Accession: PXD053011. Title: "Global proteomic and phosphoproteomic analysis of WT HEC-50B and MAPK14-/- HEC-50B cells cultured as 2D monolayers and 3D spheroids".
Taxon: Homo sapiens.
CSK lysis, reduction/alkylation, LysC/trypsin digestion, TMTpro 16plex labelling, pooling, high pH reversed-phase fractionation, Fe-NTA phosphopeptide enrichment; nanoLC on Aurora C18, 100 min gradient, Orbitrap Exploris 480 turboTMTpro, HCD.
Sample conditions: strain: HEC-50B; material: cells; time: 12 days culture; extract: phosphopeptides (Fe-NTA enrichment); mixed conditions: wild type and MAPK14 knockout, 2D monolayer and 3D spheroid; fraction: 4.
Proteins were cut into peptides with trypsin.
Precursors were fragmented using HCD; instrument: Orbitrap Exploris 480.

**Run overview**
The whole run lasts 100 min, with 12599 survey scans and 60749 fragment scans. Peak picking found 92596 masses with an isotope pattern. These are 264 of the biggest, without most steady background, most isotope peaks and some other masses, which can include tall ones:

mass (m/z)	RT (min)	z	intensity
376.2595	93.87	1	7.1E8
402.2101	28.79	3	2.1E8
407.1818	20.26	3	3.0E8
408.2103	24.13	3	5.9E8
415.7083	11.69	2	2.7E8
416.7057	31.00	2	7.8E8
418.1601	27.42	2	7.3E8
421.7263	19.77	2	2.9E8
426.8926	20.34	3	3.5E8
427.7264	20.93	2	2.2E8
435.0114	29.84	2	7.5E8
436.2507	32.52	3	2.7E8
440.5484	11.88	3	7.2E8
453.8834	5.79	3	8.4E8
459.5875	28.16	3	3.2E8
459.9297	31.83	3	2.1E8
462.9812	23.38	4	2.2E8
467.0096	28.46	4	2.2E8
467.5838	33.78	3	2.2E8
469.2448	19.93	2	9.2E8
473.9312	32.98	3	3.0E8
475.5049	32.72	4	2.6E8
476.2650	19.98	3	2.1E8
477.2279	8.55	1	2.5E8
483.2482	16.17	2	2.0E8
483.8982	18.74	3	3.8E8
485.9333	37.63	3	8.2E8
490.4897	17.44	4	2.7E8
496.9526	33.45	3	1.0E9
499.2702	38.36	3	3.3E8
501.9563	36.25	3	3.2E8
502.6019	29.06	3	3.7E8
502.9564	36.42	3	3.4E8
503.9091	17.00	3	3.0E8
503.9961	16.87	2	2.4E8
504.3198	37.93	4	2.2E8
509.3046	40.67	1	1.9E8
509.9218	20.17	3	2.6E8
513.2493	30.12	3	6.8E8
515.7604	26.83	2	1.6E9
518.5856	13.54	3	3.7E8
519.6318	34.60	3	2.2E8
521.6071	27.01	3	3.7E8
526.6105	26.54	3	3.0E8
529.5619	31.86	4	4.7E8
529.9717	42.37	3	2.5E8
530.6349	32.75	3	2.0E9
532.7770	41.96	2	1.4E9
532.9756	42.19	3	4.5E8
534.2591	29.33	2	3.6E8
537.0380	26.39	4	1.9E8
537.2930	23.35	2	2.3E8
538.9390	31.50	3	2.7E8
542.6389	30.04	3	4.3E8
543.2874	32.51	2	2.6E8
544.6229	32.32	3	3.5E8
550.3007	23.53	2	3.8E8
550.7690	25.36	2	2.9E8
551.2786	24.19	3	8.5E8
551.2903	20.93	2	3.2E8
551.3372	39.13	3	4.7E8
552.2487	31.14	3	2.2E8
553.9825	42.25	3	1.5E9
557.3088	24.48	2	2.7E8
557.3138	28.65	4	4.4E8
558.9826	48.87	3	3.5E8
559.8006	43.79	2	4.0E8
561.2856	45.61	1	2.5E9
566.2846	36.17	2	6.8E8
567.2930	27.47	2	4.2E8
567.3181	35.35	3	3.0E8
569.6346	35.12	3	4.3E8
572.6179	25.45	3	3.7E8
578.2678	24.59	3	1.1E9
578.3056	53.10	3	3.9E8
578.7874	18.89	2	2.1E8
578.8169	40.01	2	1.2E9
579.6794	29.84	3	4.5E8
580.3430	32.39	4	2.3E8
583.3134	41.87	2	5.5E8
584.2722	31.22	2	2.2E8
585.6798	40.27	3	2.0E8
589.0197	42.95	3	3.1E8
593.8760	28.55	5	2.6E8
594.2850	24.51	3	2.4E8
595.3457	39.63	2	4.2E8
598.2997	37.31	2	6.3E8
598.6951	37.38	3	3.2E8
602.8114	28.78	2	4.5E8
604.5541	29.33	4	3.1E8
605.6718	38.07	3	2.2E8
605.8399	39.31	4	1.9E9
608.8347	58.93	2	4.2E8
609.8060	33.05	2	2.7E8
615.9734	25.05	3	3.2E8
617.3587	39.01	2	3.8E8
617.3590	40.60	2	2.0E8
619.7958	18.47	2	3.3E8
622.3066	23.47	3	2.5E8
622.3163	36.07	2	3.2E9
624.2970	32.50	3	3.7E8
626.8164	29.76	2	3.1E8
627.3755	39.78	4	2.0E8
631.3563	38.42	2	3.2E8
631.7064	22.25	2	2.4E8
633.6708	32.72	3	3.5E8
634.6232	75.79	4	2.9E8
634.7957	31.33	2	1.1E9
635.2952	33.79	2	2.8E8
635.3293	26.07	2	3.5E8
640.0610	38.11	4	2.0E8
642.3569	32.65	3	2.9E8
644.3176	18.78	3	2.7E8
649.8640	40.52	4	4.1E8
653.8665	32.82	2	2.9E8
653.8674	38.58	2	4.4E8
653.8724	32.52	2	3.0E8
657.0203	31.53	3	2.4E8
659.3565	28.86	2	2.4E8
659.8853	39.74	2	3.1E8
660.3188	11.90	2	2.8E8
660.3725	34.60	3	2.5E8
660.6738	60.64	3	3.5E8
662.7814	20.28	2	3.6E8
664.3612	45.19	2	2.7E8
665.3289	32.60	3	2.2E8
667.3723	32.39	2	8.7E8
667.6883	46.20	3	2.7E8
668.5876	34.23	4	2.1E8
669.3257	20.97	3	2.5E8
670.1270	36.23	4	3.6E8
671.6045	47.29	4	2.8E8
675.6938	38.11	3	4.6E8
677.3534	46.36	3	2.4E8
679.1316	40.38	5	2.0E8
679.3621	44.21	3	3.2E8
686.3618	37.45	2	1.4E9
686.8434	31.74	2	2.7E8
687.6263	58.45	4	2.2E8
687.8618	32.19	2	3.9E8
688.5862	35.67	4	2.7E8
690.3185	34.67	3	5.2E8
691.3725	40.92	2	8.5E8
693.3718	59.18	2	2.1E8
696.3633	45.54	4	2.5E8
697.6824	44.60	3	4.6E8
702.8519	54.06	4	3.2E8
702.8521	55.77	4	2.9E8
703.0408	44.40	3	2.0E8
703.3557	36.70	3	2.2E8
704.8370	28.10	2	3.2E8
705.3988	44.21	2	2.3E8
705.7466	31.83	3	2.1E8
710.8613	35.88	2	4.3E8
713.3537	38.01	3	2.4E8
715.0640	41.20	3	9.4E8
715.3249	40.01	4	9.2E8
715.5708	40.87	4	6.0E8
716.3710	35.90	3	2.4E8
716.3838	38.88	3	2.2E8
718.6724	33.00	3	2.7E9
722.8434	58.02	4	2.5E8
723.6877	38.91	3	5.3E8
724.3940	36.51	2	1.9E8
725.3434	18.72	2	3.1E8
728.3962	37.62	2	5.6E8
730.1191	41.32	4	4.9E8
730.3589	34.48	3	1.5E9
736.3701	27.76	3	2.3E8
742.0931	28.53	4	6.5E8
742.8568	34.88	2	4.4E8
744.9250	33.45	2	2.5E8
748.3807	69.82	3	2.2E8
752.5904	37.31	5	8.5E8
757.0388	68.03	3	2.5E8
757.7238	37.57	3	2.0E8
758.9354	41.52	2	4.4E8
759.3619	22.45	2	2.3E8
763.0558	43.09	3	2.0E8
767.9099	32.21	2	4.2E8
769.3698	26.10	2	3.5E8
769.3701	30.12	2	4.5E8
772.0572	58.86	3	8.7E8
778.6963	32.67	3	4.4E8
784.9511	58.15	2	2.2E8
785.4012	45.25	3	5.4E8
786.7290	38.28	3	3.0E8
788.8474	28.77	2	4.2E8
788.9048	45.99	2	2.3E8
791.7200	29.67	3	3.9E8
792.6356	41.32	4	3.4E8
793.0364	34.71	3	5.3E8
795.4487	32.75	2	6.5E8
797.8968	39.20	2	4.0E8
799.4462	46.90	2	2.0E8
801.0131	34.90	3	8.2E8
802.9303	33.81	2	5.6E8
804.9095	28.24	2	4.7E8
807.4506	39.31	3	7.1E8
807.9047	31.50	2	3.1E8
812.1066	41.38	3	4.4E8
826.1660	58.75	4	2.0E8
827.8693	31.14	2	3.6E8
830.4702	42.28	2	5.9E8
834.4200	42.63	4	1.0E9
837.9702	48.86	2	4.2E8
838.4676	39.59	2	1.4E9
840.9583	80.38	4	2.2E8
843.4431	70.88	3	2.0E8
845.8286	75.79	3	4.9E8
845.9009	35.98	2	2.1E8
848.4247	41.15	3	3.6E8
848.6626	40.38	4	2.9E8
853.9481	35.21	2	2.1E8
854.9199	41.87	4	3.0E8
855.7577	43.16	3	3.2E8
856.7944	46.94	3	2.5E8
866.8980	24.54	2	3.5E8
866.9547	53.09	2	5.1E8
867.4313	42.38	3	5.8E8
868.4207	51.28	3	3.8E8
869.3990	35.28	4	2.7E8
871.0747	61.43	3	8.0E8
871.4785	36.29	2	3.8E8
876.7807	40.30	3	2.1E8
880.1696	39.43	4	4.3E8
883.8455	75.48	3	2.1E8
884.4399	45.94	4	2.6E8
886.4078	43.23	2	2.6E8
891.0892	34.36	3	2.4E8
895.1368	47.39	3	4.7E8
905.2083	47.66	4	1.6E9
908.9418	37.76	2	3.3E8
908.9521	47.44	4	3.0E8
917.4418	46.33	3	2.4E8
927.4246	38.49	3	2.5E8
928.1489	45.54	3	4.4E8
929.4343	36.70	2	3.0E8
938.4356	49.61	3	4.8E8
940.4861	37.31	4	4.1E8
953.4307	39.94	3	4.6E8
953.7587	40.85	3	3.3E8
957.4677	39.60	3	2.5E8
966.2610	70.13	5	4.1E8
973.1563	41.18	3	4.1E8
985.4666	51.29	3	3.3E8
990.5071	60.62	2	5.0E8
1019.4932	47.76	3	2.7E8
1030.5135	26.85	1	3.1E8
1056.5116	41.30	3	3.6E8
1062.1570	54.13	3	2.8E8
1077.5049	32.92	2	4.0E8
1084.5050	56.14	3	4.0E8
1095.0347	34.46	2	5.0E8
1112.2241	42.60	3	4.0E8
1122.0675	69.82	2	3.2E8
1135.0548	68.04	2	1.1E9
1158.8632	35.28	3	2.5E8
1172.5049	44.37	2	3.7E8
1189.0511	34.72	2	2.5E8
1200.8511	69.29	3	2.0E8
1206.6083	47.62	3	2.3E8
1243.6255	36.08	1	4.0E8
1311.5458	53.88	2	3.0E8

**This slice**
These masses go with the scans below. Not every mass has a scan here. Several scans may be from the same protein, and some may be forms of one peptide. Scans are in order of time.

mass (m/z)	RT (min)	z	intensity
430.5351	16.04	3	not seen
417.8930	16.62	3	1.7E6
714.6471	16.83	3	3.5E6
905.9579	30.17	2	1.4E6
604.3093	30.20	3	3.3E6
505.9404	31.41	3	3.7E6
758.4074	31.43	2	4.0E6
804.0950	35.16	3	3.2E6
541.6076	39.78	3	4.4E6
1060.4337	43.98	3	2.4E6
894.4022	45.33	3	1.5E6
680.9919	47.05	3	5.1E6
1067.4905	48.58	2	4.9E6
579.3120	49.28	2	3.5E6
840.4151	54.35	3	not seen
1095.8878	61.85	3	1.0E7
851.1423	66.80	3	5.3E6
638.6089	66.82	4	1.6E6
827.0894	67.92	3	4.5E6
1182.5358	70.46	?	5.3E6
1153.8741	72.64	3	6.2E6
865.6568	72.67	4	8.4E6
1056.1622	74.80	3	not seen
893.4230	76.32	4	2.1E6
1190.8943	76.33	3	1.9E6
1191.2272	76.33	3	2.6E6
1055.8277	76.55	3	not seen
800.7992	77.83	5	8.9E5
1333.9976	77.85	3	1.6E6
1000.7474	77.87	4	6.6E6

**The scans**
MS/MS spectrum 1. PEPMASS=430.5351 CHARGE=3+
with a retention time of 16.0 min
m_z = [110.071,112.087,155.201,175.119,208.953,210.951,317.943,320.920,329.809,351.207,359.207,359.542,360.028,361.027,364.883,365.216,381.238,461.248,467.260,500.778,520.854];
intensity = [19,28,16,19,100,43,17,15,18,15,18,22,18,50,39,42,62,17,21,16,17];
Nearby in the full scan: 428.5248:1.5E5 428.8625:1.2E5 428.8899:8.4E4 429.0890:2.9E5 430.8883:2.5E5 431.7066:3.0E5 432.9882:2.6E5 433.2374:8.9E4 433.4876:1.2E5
Interpretation: no confident match

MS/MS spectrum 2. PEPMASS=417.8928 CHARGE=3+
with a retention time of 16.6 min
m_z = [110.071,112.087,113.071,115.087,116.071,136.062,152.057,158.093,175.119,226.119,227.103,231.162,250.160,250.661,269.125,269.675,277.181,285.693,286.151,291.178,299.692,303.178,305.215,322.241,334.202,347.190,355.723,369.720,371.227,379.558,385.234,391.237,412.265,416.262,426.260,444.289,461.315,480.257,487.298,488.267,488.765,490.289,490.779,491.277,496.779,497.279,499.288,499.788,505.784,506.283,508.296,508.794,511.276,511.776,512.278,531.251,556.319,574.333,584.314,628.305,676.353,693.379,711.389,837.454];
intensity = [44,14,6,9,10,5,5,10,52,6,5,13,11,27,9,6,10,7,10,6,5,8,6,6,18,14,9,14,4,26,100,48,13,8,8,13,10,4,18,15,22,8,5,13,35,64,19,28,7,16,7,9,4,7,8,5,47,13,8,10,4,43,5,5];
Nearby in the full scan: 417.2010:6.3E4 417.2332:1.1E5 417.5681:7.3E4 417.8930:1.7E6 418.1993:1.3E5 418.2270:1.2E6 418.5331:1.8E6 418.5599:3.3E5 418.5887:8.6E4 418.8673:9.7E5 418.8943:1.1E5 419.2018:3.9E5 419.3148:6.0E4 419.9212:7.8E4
Interpretation: (tmtpro)-RHS(ph)ALQR
Probability: 0.99
Other possibilities: none found
Explained peaks: 110.07 is imm H; 112.09 is imm R-NH3; 158.09 is y1-NH3; 175.12 is y1; 231.16 is b1++; 286.15 is y2-NH3; 291.18 is b2-NH3++; 299.69 is b2++; 303.18 is y2; 305.22 is intact tag; 334.20 is b3-H3PO4++; 347.19 is y6-H3PO4++; 369.72 is b4-H3PO4++; 385.23 is prec-H3PO4+++; 416.26 is y3; 426.26 is b5-H3PO4++; 461.32 is b1; 487.30 is y4; 490.29 is b6-H3PO4++; 556.32 is y5-H3PO4; 693.38 is y6-H3PO4

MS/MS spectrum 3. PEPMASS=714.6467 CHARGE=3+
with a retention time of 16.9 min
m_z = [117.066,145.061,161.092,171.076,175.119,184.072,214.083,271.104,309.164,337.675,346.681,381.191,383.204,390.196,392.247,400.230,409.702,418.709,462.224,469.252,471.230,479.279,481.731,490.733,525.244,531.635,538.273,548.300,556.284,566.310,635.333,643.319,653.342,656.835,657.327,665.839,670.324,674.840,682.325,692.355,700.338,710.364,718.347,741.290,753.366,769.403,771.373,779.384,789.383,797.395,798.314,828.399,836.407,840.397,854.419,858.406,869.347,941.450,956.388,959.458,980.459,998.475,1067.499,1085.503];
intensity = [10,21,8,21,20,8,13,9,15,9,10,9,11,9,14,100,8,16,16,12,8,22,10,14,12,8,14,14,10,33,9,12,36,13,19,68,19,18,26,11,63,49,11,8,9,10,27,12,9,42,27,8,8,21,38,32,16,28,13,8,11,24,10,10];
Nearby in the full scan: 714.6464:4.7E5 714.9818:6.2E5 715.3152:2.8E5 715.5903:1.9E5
Interpretation: (tmtpro)-SENGSGST(ph)MM(ox)QT(ph)K(tmtpro)
Probability: 0.60
Other possibilities: (tmtpro)-SENGSGST(ph)M(ox)MQT(ph)K(tmtpro) - 0.20; (tmtpro)-SENGSGS(ph)TM(ox)MQT(ph)K(tmtpro) - 0.05; none of these - 0.15
Too few site-determining ions to place the modification firmly.
Explained peaks for the first candidate: 392.25 is b1; 635.33 is b3; 692.36 is b4; 779.38 is b5; 836.41 is b6

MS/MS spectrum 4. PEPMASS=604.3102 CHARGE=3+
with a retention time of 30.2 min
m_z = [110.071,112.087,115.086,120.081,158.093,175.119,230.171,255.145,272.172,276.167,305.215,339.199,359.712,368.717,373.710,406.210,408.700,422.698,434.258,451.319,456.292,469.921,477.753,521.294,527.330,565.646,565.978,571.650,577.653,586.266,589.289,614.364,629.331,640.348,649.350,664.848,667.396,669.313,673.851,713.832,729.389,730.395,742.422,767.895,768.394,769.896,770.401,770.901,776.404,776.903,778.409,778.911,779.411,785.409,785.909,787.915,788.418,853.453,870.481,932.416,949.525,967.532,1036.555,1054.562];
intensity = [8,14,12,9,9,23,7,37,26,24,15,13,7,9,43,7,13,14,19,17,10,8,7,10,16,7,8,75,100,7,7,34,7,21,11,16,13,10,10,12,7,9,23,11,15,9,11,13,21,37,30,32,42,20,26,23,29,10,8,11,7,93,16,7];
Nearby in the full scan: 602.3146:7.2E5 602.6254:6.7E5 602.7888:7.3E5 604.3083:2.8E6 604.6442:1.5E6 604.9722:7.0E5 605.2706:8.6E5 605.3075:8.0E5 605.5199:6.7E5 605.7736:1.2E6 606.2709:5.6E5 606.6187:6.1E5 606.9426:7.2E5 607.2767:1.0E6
Interpretation: (tmtpro)-ESRS(ph)PQQSAALPR
Probability: 0.99
Other possibilities: none found
Explained peaks: 112.09 is imm R-NH3; 158.09 is y1-NH3; 175.12 is y1; 255.15 is y2-NH3; 272.17 is y2; 305.22 is intact tag; 339.20 is b3++; 373.71 is b4-H3PO4++; 422.70 is b4++; 434.26 is b1; 456.29 is y4; 521.29 is b2; 527.33 is y5; 571.65 is prec-H3PO4+++; 614.36 is y6; 629.33 is b9-H3PO4++; 640.35 is y12-H3PO4++; 664.85 is b10-H3PO4++; 669.31 is b9-H2O++; 713.83 is b10++; 742.42 is y7; 853.45 is y8-NH3; 870.48 is y8; 949.53 is y9-H2O; 967.53 is y9; 1036.56 is y10-H3PO4

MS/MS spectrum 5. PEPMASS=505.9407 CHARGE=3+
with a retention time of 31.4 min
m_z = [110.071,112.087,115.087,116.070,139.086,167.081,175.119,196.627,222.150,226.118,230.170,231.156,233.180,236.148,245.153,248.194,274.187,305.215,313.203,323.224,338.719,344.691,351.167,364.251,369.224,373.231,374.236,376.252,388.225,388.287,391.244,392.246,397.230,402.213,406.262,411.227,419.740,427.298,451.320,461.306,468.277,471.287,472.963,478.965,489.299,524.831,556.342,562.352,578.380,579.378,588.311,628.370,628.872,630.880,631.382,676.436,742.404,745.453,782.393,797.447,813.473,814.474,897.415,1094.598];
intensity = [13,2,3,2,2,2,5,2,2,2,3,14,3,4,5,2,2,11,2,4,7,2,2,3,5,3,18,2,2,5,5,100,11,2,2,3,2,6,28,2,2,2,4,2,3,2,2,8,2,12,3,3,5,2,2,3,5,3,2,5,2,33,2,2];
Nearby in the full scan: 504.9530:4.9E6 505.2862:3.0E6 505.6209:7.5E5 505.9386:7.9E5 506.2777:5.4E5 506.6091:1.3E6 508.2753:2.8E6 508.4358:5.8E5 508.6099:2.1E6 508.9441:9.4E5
Interpretation: (tmtpro)-SPPSS(ph)PQK(tmtpro)
Probability: 0.90
Other possibilities: (tmtpro)-SPPS(ph)SPQK(tmtpro) - 0.05
Too few site-determining ions to place the modification firmly.
Explained peaks for the first candidate: 226.12 is int(PQ); 305.22 is intact tag; 338.72 is y3++; 364.25 is a1; 373.23 is y4-H3PO4++; 392.25 is b1; 451.32 is y1; 461.31 is a2; 471.29 is b2-H2O; 489.30 is b2; 562.35 is y2-NH3; 579.38 is y2; 676.44 is y3; 742.40 is b5-H3PO4; 745.45 is y4-H3PO4

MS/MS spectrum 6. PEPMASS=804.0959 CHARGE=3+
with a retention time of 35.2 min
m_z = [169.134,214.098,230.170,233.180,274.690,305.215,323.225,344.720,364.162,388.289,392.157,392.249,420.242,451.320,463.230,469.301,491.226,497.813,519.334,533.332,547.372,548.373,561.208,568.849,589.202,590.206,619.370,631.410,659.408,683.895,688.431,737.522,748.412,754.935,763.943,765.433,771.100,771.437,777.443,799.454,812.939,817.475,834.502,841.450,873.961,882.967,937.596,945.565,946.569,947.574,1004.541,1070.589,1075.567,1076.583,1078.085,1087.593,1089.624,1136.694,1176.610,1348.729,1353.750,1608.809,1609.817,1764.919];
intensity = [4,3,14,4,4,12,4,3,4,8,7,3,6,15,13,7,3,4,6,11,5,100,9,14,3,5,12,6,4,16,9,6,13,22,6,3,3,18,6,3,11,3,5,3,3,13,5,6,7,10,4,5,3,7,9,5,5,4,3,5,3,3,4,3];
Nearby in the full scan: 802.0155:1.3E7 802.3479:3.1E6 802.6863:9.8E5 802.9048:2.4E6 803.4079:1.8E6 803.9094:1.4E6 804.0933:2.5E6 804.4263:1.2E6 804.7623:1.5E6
Interpretation: (tmtpro)-K(tmtpro)AEGAATEEEGT(ph)PK(tmtpro)
Probability: 0.99
Other possibilities: none found
Explained peaks: 274.69 is y2++; 305.22 is intact tag; 344.72 is y4-H3PO4++; 451.32 is y1; 469.30 is b3++; 497.81 is b4++; 533.33 is b5++; 548.37 is y2; 568.85 is b6++; 619.37 is b7++; 631.41 is y3-H3PO4; 683.90 is b8++; 688.43 is y4-H3PO4; 737.52 is b1; 748.41 is b9++; 771.44 is prec-H3PO4+++; 812.94 is b10++; 817.48 is y5-H3PO4; 841.45 is b11++; 882.97 is b12-H3PO4++; 937.60 is b3; 1075.57 is y7-H3PO4; 1136.69 is b6; 1176.61 is y8-H3PO4; 1764.92 is b12-H3PO4

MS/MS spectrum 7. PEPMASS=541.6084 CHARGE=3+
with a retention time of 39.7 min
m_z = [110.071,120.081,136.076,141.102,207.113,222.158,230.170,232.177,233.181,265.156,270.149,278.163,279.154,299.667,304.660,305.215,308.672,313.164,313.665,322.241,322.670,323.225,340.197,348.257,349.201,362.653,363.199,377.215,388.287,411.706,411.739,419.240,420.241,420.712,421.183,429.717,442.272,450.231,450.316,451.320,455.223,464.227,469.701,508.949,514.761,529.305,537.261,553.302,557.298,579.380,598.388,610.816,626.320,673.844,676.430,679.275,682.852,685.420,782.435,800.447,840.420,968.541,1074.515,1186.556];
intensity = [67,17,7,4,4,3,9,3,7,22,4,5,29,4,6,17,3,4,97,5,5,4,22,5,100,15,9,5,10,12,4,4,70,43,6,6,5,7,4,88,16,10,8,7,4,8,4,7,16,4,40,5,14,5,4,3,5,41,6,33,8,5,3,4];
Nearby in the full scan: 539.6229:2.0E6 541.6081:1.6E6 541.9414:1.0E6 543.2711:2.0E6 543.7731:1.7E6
Interpretation: (tmtpro)-DHS(ph)VDSFK(tmtpro)
Probability: 0.99
Other possibilities: none found
Explained peaks: 110.07 is imm H; 120.08 is imm F; 270.15 is b2-H2O++; 279.15 is b2++; 305.22 is intact tag; 313.67 is b3-H3PO4++; 362.65 is b3++; 363.20 is b4-H3PO4++; 420.24 is b1; 420.71 is b5-H3PO4++; 451.32 is y1; 464.23 is b6-H3PO4++; 469.70 is b5++; 508.95 is prec-H3PO4+++; 529.31 is a2; 553.30 is y7-H3PO4++; 557.30 is b2; 598.39 is y2; 626.32 is b3-H3PO4; 685.42 is y3; 782.44 is y4-H2O; 800.45 is y4; 840.42 is b5-H3PO4; 968.54 is y6-H3PO4; 1074.52 is b7-H3PO4; 1186.56 is y7-NH3

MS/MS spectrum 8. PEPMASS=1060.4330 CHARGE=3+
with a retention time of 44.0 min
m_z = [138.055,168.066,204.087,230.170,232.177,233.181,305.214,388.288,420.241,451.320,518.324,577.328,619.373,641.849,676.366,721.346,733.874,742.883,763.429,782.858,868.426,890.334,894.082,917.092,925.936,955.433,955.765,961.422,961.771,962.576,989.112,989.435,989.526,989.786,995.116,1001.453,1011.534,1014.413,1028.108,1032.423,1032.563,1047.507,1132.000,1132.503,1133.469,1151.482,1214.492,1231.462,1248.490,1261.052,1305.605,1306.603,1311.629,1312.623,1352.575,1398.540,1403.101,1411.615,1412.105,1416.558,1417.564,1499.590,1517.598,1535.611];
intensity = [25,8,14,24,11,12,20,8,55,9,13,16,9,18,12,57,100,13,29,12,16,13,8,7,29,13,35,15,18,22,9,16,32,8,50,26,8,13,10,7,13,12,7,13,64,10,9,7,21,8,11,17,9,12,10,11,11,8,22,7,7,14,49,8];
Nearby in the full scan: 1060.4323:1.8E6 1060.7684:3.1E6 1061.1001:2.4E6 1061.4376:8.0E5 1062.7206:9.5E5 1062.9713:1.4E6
Interpretation: (tmtpro)-DWDK(tmtpro)ES(ph)DGPDDSRPESASDS(ph)DT
Probability: 0.40
Other possibilities: (tmtpro)-DWDK(tmtpro)ES(ph)DGPDDSRPESAS(ph)DSDT - 0.30; (tmtpro)-DWDK(tmtpro)ES(ph)DGPDDSRPES(ph)ASDSDT - 0.20; none of these - 0.10
Too few site-determining ions to place the modification firmly.
Explained peaks for the first candidate: 305.21 is intact tag; 420.24 is b1; 577.33 is b4++; 641.85 is b5++; 676.37 is b6-H3PO4++; 721.35 is b3; 733.87 is b7-H3PO4++; 782.86 is b7++; 868.43 is b10-H3PO4++; 890.33 is y9-H3PO4; 925.94 is b11-H3PO4++; 1047.51 is b13-H3PO4++; 1133.47 is y11-H3PO4; 1248.49 is y12-H3PO4; 1517.60 is y15-H3PO4

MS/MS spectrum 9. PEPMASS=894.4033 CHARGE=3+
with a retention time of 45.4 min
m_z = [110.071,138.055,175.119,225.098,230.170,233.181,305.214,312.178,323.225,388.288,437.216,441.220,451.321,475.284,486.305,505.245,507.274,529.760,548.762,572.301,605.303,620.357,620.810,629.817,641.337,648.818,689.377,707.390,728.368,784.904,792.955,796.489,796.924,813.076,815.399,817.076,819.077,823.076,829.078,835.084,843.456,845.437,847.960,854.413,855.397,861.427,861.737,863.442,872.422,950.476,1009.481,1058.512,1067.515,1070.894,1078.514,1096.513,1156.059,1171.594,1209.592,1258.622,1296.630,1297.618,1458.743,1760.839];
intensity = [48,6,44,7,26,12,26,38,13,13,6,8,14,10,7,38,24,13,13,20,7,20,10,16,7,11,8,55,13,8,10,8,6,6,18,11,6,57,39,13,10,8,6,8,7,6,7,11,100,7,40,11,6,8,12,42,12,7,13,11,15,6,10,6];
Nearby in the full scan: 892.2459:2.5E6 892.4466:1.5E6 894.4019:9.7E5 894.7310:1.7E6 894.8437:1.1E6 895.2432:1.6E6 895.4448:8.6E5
Interpretation: (tmtpro)-SDLSS(ph)SSGS(ph)LSLSHGSSSLEHR
Probability: 0.30
Other possibilities: (tmtpro)-SDLSSS(ph)SGS(ph)LSLSHGSSSLEHR - 0.25; (tmtpro)-SDLSSSS(ph)GS(ph)LSLSHGSSSLEHR - 0.20; none of these - 0.25
Too few site-determining ions to place the modification firmly.
Explained peaks for the first candidate: 110.07 is imm H; 175.12 is y1; 225.10 is int(SH); 305.21 is intact tag; 312.18 is y2; 441.22 is y3; 505.25 is y9++; 507.27 is b2; 548.76 is y10++; 605.30 is y11++; 620.36 is b3; 641.34 is y5; 648.82 is y12++; 689.38 is b4-H2O; 707.39 is b4; 728.37 is y6; 815.40 is y7; 854.41 is y8-H2O; 855.40 is y8-NH3; 861.74 is prec-H3PO4+++; 863.44 is b6-H3PO4; 872.42 is y8; 950.48 is b7-H3PO4; 1009.48 is y9; 1096.51 is y10; 1209.59 is y11; 1296.63 is y12

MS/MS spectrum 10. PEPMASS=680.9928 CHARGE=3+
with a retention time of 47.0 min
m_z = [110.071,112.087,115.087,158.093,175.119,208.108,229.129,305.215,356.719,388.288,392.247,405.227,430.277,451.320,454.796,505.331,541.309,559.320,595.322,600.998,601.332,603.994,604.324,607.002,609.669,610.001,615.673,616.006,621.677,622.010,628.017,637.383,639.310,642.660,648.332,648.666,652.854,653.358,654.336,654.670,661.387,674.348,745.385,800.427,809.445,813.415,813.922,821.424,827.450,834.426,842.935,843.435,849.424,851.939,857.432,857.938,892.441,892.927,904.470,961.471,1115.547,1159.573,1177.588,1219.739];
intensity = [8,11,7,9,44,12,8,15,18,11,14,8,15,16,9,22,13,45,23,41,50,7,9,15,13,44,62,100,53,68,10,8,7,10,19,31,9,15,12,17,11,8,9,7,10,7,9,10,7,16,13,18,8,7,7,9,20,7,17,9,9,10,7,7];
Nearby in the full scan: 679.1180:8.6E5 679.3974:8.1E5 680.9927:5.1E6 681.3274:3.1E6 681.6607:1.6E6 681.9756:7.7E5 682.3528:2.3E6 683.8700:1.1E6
Interpretation: (tmtpro)-RS(ph)RPTS(ph)FADELAAR
Probability: 0.90
Other possibilities: (tmtpro)-RS(ph)RPT(ph)SFADELAAR - 0.10
Too few site-determining ions to place the modification firmly.
Explained peaks for the first candidate: 112.09 is imm R-NH3; 158.09 is y1-NH3; 175.12 is y1; 229.13 is y2-NH3; 305.22 is intact tag; 392.25 is b4-H3PO4++; 430.28 is y4; 541.31 is y5-H2O; 559.32 is y5; 648.33 is prec-H3PO4+++; 648.67 is prec-H3PO4+++ iso1; 674.35 is y6; 745.39 is y7; 849.42 is b12-H3PO4++; 961.47 is y9-H3PO4; 1159.57 is y11-H3PO4

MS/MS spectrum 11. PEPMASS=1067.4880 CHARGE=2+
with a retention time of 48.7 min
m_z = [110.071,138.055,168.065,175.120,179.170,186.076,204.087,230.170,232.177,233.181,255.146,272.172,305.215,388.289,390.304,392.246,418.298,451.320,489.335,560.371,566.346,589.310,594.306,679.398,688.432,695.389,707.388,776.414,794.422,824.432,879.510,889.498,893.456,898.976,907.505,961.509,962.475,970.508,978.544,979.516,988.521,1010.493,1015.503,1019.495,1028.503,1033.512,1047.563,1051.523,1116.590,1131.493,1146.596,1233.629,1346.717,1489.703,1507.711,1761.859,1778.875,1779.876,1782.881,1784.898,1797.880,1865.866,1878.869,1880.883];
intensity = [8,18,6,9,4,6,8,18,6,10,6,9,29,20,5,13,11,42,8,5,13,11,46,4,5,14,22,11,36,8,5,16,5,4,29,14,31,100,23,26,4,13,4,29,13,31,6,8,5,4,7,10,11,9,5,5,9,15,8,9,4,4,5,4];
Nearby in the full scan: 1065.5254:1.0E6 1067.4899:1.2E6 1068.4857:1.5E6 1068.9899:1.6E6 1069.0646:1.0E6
Interpretation: (tmtpro)-LAAQES(ph)SETEDMSVPR
Probability: 0.55
Other possibilities: (tmtpro)-LAAQESS(ph)ETEDMSVPR - 0.25; (tmtpro)-LAAQESSET(ph)EDMSVPR - 0.10
Too few site-determining ions to place the modification firmly.
Explained peaks for the first candidate: 175.12 is y1; 255.15 is y2-NH3; 272.17 is y2; 305.22 is intact tag; 390.30 is a1; 418.30 is b1; 489.34 is b2; 560.37 is b3; 589.31 is y5; 688.43 is b4

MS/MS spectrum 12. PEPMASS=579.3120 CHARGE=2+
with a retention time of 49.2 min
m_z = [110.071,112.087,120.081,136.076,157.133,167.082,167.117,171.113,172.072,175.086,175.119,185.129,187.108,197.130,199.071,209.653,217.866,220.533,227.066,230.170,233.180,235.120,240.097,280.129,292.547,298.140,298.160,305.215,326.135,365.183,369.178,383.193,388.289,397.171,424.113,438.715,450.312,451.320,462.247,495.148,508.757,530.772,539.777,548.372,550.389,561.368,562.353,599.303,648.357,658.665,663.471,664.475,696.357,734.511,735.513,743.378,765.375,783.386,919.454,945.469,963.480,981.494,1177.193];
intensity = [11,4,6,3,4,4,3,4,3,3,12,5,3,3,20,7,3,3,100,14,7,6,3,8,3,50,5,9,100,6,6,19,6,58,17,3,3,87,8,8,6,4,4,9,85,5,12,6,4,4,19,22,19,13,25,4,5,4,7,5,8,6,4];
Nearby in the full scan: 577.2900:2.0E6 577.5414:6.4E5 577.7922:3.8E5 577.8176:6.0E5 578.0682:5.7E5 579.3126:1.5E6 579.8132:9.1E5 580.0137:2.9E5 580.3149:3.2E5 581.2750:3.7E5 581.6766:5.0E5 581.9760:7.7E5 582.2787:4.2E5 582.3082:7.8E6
Interpretation: (ac)-S(ph)DVAIVK(tmtpro)
Probability: 0.99
Other possibilities: none found
Explained peaks: 157.13 is int(AI-CO); 171.11 is int(VA); 185.13 is int(AI); 227.07 is b2-H3PO4; 305.22 is intact tag; 326.14 is b3-H3PO4; 397.17 is b4-H3PO4; 424.11 is b3; 451.32 is y1; 495.15 is b4; 550.39 is y2; 663.47 is y3; 734.51 is y4

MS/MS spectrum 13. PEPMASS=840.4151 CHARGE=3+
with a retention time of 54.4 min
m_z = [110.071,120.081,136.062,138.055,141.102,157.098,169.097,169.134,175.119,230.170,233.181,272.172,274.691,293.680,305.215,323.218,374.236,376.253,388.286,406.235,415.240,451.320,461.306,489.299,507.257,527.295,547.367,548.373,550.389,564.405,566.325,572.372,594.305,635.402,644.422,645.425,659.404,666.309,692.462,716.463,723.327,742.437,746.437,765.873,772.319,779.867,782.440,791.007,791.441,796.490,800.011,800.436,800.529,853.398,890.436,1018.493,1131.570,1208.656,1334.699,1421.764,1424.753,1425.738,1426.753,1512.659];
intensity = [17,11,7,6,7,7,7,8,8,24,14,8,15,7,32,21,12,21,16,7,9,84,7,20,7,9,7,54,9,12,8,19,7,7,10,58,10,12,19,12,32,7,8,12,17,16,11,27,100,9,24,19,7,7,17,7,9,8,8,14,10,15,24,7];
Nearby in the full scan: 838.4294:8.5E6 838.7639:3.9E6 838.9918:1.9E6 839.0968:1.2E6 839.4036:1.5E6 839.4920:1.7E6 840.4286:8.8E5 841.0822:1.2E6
Interpretation: (tmtpro)-RTPS(ph)DDEEDNLFAPPK(tmtpro)
Probability: 0.55
Other possibilities: (tmtpro)-RT(ph)PSDDEEDNLFAPPK(tmtpro) - 0.40
Too few site-determining ions to place the modification firmly.
Explained peaks for the first candidate: 120.08 is imm F; 274.69 is y2++; 305.22 is intact tag; 323.22 is y3++; 451.32 is y1; 548.37 is y2; 645.43 is y3; 666.31 is b9-H3PO4++; 716.46 is y4; 723.33 is b10-H3PO4++; 772.32 is b10++; 779.87 is b11-H3PO4++; 853.40 is b12-H3PO4++

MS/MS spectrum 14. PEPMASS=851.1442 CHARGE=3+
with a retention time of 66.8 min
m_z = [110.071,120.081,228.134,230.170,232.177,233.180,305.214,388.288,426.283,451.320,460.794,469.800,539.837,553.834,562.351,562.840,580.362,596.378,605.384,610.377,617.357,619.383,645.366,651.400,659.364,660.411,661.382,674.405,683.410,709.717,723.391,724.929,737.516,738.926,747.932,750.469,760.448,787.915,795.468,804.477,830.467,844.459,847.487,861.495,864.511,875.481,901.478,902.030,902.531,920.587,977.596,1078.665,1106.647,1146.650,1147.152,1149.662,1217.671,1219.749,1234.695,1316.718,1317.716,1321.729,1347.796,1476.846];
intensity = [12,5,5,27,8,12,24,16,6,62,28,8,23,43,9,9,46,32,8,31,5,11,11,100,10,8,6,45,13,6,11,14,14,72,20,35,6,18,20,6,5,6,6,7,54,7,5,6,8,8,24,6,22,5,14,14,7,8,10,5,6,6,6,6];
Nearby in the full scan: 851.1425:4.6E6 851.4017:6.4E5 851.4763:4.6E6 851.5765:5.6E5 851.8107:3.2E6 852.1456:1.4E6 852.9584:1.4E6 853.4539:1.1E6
Interpretation: (tmtpro)-K(tmtpro)GGS(ph)WIQEINVAEK(tmtpro)
Probability: 0.99
Other possibilities: none found
Explained peaks: 228.13 is int(IN); 305.21 is intact tag; 426.28 is b3++; 451.32 is y1; 460.79 is b4-H3PO4++; 553.83 is b5-H3PO4++; 562.35 is y2-H2O; 580.36 is y2; 610.38 is b6-H3PO4++; 651.40 is y3; 659.36 is b6++; 723.39 is b7++; 737.52 is b1; 738.93 is b8-H3PO4++; 750.47 is y4; 787.92 is b8++; 795.47 is b9-H3PO4++; 844.46 is b9++; 847.49 is y5-NH3; 864.51 is y5; 901.48 is b10++; 902.03 is b11-H3PO4++; 902.53 is b11-H3PO4++ iso1; 920.59 is b4-H3PO4; 977.60 is y6; 1106.65 is y7; 1217.67 is y8-NH3; 1219.75 is b6-H3PO4; 1234.70 is y8; 1317.72 is b6; 1476.85 is b8-H3PO4

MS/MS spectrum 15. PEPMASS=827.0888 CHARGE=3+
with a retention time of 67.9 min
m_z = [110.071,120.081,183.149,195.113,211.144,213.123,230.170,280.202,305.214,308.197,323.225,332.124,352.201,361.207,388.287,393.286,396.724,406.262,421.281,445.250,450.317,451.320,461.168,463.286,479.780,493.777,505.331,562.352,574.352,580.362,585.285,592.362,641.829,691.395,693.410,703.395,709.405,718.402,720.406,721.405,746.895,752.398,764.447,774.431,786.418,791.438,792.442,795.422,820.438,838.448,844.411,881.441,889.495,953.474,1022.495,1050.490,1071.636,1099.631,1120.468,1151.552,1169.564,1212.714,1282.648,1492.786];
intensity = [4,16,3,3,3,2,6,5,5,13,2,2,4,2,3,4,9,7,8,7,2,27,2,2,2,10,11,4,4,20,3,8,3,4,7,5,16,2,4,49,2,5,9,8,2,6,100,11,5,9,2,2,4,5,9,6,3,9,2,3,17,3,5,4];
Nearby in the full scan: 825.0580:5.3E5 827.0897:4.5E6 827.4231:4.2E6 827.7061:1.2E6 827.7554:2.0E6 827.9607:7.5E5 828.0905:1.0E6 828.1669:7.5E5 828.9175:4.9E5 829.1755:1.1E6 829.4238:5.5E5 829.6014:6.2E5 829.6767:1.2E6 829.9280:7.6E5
Interpretation: (tmtpro)-TVSEAPPLLFS(ph)DEEEK(tmtpro)
Probability: 0.99
Other possibilities: none found
Explained peaks: 120.08 is imm F; 183.15 is int(PL-CO); 195.11 is int(PP); 211.14 is int(PL); 305.21 is intact tag; 308.20 is int(PPL); 406.26 is b1; 421.28 is int(PPLL); 451.32 is y1; 505.33 is b2; 562.35 is y2-H2O; 574.35 is b3-H2O; 580.36 is y2; 585.29 is y7-H3PO4++; 592.36 is b3; 641.83 is y8-H3PO4++; 691.40 is y3-H2O; 693.41 is a4; 703.40 is b4-H2O; 709.41 is y3; 721.41 is b4; 746.90 is y10-H3PO4++; 764.45 is a5; 774.43 is b5-H2O; 792.44 is b5; 795.42 is y11-H3PO4++; 820.44 is y4-H2O; 838.45 is y4; 844.41 is y11++; 889.50 is b6; 953.47 is y5; 1022.50 is y6-H3PO4; 1071.64 is a8; 1099.63 is b8; 1120.47 is y6; 1169.56 is y7-H3PO4; 1212.71 is b9; 1282.65 is y8-H3PO4; 1492.79 is y10-H3PO4

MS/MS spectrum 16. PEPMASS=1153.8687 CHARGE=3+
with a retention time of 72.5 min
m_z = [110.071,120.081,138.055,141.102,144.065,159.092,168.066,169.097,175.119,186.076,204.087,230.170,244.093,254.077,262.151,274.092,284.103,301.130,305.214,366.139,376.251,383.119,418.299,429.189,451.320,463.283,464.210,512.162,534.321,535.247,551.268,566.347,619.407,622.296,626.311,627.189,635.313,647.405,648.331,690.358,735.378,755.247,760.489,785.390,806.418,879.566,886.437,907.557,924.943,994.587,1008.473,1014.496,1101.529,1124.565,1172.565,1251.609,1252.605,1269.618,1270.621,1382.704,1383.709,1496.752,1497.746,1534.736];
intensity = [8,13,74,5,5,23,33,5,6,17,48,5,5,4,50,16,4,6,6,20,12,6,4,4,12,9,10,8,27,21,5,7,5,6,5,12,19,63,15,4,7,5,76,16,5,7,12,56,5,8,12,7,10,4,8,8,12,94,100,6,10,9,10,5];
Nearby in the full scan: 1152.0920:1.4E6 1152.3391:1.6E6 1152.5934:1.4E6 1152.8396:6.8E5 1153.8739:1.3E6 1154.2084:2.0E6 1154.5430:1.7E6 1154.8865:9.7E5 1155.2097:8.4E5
Interpretation: (tmtpro)-ASALLFSS(ph)DEEDQWNIPASQTHLASDSR
Probability: 0.95
Other possibilities: none found
Explained peaks: 110.07 is imm H; 120.08 is imm F; 141.10 is int(PA-CO); 159.09 is imm W; 169.10 is int(PA); 175.12 is y1; 244.09 is int(DQ); 262.15 is y2; 301.13 is int(WN); 305.21 is intact tag; 376.25 is b1; 429.19 is int(QWN); 463.28 is b2; 464.21 is y4; 534.32 is b3; 535.25 is y5; 551.27 is y10++; 619.41 is a4; 622.30 is int(PASQTH); 626.31 is y12-H2O++; 635.31 is y12++; 647.41 is b4; 648.33 is y6; 760.49 is b5; 785.39 is y7; 879.57 is a6; 886.44 is y8; 907.56 is b6; 994.59 is b7; 1014.50 is y9; 1101.53 is y10; 1172.57 is y11; 1251.61 is y12-H2O; 1252.61 is y12-H2O iso1; 1269.62 is y12; 1270.62 is y12 iso1; 1382.70 is y13; 1383.71 is y13 iso1; 1496.75 is y14; 1497.75 is y14 iso1

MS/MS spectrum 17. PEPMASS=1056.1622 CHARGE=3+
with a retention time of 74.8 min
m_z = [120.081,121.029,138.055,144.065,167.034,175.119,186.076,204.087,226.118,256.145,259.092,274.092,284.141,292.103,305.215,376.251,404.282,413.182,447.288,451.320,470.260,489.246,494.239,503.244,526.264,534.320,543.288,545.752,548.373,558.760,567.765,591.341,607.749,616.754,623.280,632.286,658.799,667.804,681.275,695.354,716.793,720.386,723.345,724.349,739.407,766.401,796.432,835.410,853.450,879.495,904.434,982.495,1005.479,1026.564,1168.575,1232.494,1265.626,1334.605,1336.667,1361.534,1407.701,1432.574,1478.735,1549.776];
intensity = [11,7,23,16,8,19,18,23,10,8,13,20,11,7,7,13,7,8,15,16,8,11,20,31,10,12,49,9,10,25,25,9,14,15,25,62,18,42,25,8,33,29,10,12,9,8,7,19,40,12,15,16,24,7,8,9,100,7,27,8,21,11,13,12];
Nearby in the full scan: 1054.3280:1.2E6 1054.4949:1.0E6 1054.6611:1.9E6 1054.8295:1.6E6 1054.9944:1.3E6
Interpretation: (tmtpro)-AASGEDS(ph)TEEALAAAAAPWEGGPVPGVDR selected as M+1
Probability: 0.90
Other possibilities: (tmtpro)-AASGEDST(ph)EEALAAAAAPWEGGPVPGVDR selected as M+1 - 0.10
Too few site-determining ions to place the modification firmly.
Explained peaks for the first candidate: 175.12 is y1; 256.15 is int(PW-CO); 259.09 is int(EE); 284.14 is int(PW); 305.22 is intact tag; 376.25 is b1; 413.18 is int(PWE); 447.29 is b2; 526.26 is y5-NH3; 534.32 is b3; 543.29 is y5; 591.34 is b4; 695.35 is y14-H2O++; 720.39 is b5; 739.41 is y7; 796.43 is y8; 835.41 is b6; 853.45 is y9; 904.43 is b7-H3PO4; 982.50 is y10; 1005.48 is b8-H3PO4; 1168.58 is y11; 1232.49 is b9; 1265.63 is y12; 1334.61 is b11-H3PO4; 1336.67 is y13; 1361.53 is b10; 1407.70 is y14; 1432.57 is b11; 1478.74 is y15; 1549.78 is y16

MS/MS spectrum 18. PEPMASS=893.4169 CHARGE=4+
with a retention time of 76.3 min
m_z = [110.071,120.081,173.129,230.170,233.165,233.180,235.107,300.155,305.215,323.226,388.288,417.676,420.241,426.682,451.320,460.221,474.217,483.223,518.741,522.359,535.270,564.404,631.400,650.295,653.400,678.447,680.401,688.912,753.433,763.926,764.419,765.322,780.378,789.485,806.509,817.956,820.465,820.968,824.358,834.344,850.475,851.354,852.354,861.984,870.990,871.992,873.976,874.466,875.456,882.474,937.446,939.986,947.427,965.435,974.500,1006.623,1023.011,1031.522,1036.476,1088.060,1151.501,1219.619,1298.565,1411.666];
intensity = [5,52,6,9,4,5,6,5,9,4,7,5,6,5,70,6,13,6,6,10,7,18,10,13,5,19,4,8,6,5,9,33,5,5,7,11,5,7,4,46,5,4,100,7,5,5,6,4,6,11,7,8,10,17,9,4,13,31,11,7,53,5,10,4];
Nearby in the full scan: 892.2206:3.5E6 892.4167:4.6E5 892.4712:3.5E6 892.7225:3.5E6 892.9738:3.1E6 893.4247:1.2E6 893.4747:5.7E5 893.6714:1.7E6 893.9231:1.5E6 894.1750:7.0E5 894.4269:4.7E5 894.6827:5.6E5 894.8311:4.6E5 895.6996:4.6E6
Interpretation: (tmtpro)-DDDDSIADFLNS(ph)DEEEDRVSLQNLK(tmtpro)
Probability: 0.90
Other possibilities: none found
Explained peaks: 120.08 is imm F; 300.16 is int(IAD); 305.22 is intact tag; 420.24 is b1; 451.32 is y1; 535.27 is b2; 564.40 is y2; 631.40 is y8++; 650.30 is b3; 678.45 is y3; 680.40 is y9-NH3++; 688.91 is y9++; 753.43 is y10++; 765.32 is b4; 789.49 is y4-NH3; 806.51 is y4; 817.96 is y11++; 824.36 is a5; 834.34 is b5-H2O; 852.35 is b5; 882.47 is y12++; 937.45 is a6; 939.99 is y13++; 947.43 is b6-H2O; 965.44 is b6; 974.50 is y14-H3PO4++; 1006.62 is y6; 1031.52 is y15-H3PO4++; 1036.48 is b7; 1088.06 is y16-H3PO4++; 1151.50 is b8; 1298.57 is b9; 1411.67 is b10

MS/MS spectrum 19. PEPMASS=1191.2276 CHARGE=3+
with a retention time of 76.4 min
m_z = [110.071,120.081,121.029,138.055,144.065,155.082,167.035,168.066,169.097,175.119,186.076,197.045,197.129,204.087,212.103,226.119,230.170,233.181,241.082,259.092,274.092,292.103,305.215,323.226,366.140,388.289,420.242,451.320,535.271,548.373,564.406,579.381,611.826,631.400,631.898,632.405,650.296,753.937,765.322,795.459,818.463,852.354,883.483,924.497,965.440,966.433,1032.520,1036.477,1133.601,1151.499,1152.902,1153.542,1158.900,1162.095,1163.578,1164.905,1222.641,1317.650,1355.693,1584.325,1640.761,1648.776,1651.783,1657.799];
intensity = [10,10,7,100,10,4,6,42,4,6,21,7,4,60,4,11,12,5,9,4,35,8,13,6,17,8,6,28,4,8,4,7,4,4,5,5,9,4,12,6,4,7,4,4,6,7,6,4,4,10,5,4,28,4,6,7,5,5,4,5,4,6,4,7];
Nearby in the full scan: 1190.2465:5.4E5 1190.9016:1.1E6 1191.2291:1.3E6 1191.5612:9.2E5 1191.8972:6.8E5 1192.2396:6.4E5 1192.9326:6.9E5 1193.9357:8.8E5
Interpretation: (tmtpro)-DDDDSIADFLNS(ph)DEEEDRVSLQNLK(tmtpro) selected as M+1
Probability: 0.50
Other possibilities: (tmtpro)-DDDDSIADFLNSDEEEDRVS(ph)LQNLK(tmtpro) selected as M+1 - 0.30; (tmtpro)-DDDDSIADFLN(deam)S(ph)DEEEDRVSLQNLK(tmtpro) - 0.05; none of these - 0.15
Explained peaks for the first candidate: 120.08 is imm F; 305.22 is intact tag; 420.24 is b1; 451.32 is y1; 535.27 is b2; 564.41 is y2; 631.40 is y8++; 631.90 is y8++ iso1; 632.41 is y8++ iso2; 650.30 is b3; 765.32 is b4; 852.35 is b5; 965.44 is b6; 1036.48 is b7; 1151.50 is b8

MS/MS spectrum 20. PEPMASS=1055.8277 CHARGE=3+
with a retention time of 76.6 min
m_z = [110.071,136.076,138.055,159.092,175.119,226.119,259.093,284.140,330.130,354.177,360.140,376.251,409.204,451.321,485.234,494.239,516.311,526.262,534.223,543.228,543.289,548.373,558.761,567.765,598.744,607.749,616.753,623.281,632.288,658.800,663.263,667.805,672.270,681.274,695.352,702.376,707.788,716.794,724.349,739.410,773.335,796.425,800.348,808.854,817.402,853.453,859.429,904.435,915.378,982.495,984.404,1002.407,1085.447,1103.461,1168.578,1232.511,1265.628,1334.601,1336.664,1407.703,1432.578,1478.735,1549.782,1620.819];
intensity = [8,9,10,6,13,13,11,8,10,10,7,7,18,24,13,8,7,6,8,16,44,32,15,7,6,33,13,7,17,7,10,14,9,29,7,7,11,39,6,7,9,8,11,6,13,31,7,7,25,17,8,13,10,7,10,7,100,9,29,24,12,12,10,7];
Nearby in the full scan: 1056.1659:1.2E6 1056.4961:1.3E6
Interpretation: (tmtpro)-AAS(ph)GEDSTEEALAAAAAPWEGGPVPGVDR
Probability: 0.99
Other possibilities: none found
Explained peaks: 159.09 is imm W; 175.12 is y1; 259.09 is int(EE); 284.14 is int(PW); 330.13 is int(EEA); 360.14 is int(TEE); 376.25 is b1; 516.31 is b3-H3PO4; 526.26 is y5-NH3; 543.29 is y5; 695.35 is y14-H2O++; 702.38 is b5-H3PO4; 739.41 is y7; 796.43 is y8; 800.35 is b5; 817.40 is b6-H3PO4; 853.45 is y9; 904.44 is b7-H3PO4; 915.38 is b6; 982.50 is y10; 984.40 is b7-H2O; 1002.41 is b7; 1085.45 is b8-H2O; 1103.46 is b8; 1168.58 is y11; 1232.51 is b9; 1265.63 is y12; 1334.60 is b11-H3PO4; 1336.66 is y13; 1407.70 is y14; 1432.58 is b11; 1478.74 is y15; 1549.78 is y16; 1620.82 is y17

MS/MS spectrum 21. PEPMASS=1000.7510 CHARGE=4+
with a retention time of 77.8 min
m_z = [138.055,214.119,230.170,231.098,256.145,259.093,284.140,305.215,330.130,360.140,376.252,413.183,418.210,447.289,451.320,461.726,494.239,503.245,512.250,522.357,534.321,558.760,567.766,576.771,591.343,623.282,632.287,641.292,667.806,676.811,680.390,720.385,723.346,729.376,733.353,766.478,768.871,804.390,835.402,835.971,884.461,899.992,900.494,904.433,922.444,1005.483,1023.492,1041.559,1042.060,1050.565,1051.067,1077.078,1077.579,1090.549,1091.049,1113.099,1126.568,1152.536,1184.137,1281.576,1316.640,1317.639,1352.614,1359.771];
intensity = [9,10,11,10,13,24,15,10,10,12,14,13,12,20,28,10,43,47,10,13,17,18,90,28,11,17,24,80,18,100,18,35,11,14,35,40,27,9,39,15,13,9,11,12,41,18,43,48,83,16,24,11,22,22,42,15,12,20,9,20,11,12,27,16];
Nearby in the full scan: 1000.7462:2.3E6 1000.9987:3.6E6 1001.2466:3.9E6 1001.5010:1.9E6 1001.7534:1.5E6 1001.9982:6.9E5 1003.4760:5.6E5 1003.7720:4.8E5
Interpretation: (tmtpro)-AASGEDSTEEALAAAAAPWEGGPVPGVDRS(ph)PFAK(tmtpro)
Probability: 0.99
Other possibilities: none found
Explained peaks: 214.12 is int(AAA); 305.22 is intact tag; 330.13 is int(EEA); 360.14 is int(TEE); 376.25 is b1; 413.18 is int(PWE); 447.29 is b2; 451.32 is y1; 522.36 is y2; 534.32 is b3; 591.34 is b4; 680.39 is y10-H3PO4++; 720.39 is b5; 729.38 is y10++; 766.48 is y4; 884.46 is y14++; 899.99 is y15-H3PO4++; 900.49 is y15-H3PO4++ iso1; 904.43 is b7-H2O; 922.44 is b7; 1005.48 is b8-H2O; 1023.49 is b8; 1041.56 is y17-H3PO4++; 1042.06 is y17-H3PO4++ iso1; 1077.08 is y18-H3PO4++; 1077.58 is y18-H3PO4++ iso1; 1090.55 is y17++; 1091.05 is y17++ iso1; 1152.54 is b9; 1281.58 is b10; 1352.61 is b11; 1359.77 is y10-H3PO4

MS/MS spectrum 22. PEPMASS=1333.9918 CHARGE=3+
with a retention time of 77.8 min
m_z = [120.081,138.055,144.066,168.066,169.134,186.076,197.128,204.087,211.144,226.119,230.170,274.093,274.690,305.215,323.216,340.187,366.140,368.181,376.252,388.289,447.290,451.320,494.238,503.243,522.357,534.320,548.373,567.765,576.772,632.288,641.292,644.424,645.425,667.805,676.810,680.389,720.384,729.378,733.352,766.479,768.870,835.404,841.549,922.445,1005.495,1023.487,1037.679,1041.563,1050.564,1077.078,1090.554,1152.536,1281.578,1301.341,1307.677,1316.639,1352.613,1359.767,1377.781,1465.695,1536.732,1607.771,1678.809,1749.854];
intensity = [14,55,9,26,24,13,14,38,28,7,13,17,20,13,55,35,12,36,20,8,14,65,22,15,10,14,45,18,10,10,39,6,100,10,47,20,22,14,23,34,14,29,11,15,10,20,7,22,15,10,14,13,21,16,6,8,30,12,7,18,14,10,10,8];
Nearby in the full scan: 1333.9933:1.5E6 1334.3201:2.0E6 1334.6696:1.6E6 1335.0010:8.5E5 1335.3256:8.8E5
The same neutral mass as scan 21, at another charge and at about the same time. Shared peaks include that scan's b9, b10, b11, y1, y2, y4, y10++ and y17++.
Interpretation: (tmtpro)-AASGEDSTEEALAAAAAPWEGGPVPGVDRS(ph)PFAK(tmtpro)
Probability: 0.99
Other possibilities: none found
Explained peaks: 120.08 is imm F; 305.22 is intact tag; 376.25 is b1; 447.29 is b2; 451.32 is y1; 522.36 is y2; 534.32 is b3; 680.39 is y10-H3PO4++; 720.38 is b5; 729.38 is y10++; 766.48 is y4; 835.40 is b6; 922.45 is b7; 1023.49 is b8; 1041.56 is y17-H3PO4++; 1077.08 is y18-H3PO4++; 1090.55 is y17++; 1152.54 is b9; 1281.58 is b10; 1301.34 is prec-H3PO4+++; 1352.61 is b11; 1359.77 is y10-H3PO4; 1465.70 is b12; 1536.73 is b13; 1607.77 is b14; 1678.81 is b15; 1749.85 is b16

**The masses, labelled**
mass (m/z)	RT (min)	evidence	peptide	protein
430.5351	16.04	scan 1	unknown	-
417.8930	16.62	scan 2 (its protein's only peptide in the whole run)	(tmtpro)-RHS(ph)ALQR	KIF16B (rests on one peptide)
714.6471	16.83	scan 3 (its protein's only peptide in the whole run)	(tmtpro)-SENGSGST(ph)MM(ox)QT(ph)K(tmtpro) (site uncertain)	SMTN (rests on one peptide)
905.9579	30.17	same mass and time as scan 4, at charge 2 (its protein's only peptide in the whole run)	(tmtpro)-ESRS(ph)PQQSAALPR	NCAPH2 (rests on one peptide)
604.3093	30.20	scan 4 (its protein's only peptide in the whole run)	(tmtpro)-ESRS(ph)PQQSAALPR	NCAPH2 (rests on one peptide)
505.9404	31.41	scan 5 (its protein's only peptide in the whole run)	(tmtpro)-SPPSS(ph)PQK(tmtpro) (site uncertain)	FNDC3A (rests on one peptide)
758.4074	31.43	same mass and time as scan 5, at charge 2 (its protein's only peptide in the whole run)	(tmtpro)-SPPSS(ph)PQK(tmtpro) (site uncertain)	FNDC3A (rests on one peptide)
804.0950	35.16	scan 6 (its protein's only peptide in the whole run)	(tmtpro)-K(tmtpro)AEGAATEEEGT(ph)PK(tmtpro)	BASP1 (rests on one peptide)
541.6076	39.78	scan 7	(tmtpro)-DHS(ph)VDSFK(tmtpro)	WASHC2A
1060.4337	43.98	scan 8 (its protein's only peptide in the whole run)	(tmtpro)-DWDK(tmtpro)ES(ph)DGPDDSRPESASDS(ph)DT (site uncertain)	RRP15 (rests on one peptide)
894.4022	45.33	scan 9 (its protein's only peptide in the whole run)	(tmtpro)-SDLSS(ph)SSGS(ph)LSLSHGSSSLEHR (only a guess)	ARHGEF10, if the peptide is right (rests on one peptide)
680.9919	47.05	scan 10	(tmtpro)-RS(ph)RPTS(ph)FADELAAR (site uncertain)	WASHC2A (or a close relative)
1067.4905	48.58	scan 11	(tmtpro)-LAAQES(ph)SETEDMSVPR (site uncertain)	WASHC2A
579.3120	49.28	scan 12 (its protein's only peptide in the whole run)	(ac)-S(ph)DVAIVK(tmtpro)	AKT1 (rests on one peptide)
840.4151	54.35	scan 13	(tmtpro)-RTPS(ph)DDEEDNLFAPPK(tmtpro) (site uncertain)	WASHC2A (or a close relative)
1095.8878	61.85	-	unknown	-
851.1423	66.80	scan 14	(tmtpro)-K(tmtpro)GGS(ph)WIQEINVAEK(tmtpro)	PRKDC
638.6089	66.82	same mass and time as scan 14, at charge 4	(tmtpro)-K(tmtpro)GGS(ph)WIQEINVAEK(tmtpro)	PRKDC
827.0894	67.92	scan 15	(tmtpro)-TVSEAPPLLFS(ph)DEEEK(tmtpro)	WASHC2A (or a close relative)
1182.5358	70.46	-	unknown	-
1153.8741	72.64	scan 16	(tmtpro)-ASALLFSS(ph)DEEDQWNIPASQTHLASDSR	WASHC2A (or a close relative)
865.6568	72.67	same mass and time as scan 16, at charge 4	(tmtpro)-ASALLFSS(ph)DEEDQWNIPASQTHLASDSR	WASHC2A (or a close relative)
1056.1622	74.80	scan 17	(tmtpro)-AASGEDS(ph)TEEALAAAAAPWEGGPVPGVDR selected as M+1 (site uncertain)	WASHC2A
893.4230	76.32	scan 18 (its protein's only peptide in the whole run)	(tmtpro)-DDDDSIADFLNS(ph)DEEEDRVSLQNLK(tmtpro)	ZNHIT3 (rests on one peptide)
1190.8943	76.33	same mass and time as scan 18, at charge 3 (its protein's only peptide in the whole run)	(tmtpro)-DDDDSIADFLNS(ph)DEEEDRVSLQNLK(tmtpro)	ZNHIT3 (rests on one peptide)
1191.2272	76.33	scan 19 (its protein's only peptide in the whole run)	(tmtpro)-DDDDSIADFLNS(ph)DEEEDRVSLQNLK(tmtpro) selected as M+1 (modification uncertain)	ZNHIT3 (rests on one peptide)
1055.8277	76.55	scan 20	(tmtpro)-AAS(ph)GEDSTEEALAAAAAPWEGGPVPGVDR	WASHC2A
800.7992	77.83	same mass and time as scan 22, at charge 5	(tmtpro)-AASGEDSTEEALAAAAAPWEGGPVPGVDRS(ph)PFAK(tmtpro)	WASHC2A
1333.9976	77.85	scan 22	(tmtpro)-AASGEDSTEEALAAAAAPWEGGPVPGVDRS(ph)PFAK(tmtpro)	WASHC2A
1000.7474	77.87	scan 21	(tmtpro)-AASGEDSTEEALAAAAAPWEGGPVPGVDRS(ph)PFAK(tmtpro)	WASHC2A

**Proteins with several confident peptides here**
- Scans 7, 10, 11, 13, 15, 16, 17, 20, 21 and 22: 8 peptides of WASH complex subunit 2A (WASHC2A, Q641Q2). These scans cover residues 283-296, 330-345, 613-640, 718-733, 907-914, 1048-1063 and 1085-1118 of its 1341 residues. 4 of the peptides could also come from a close relative.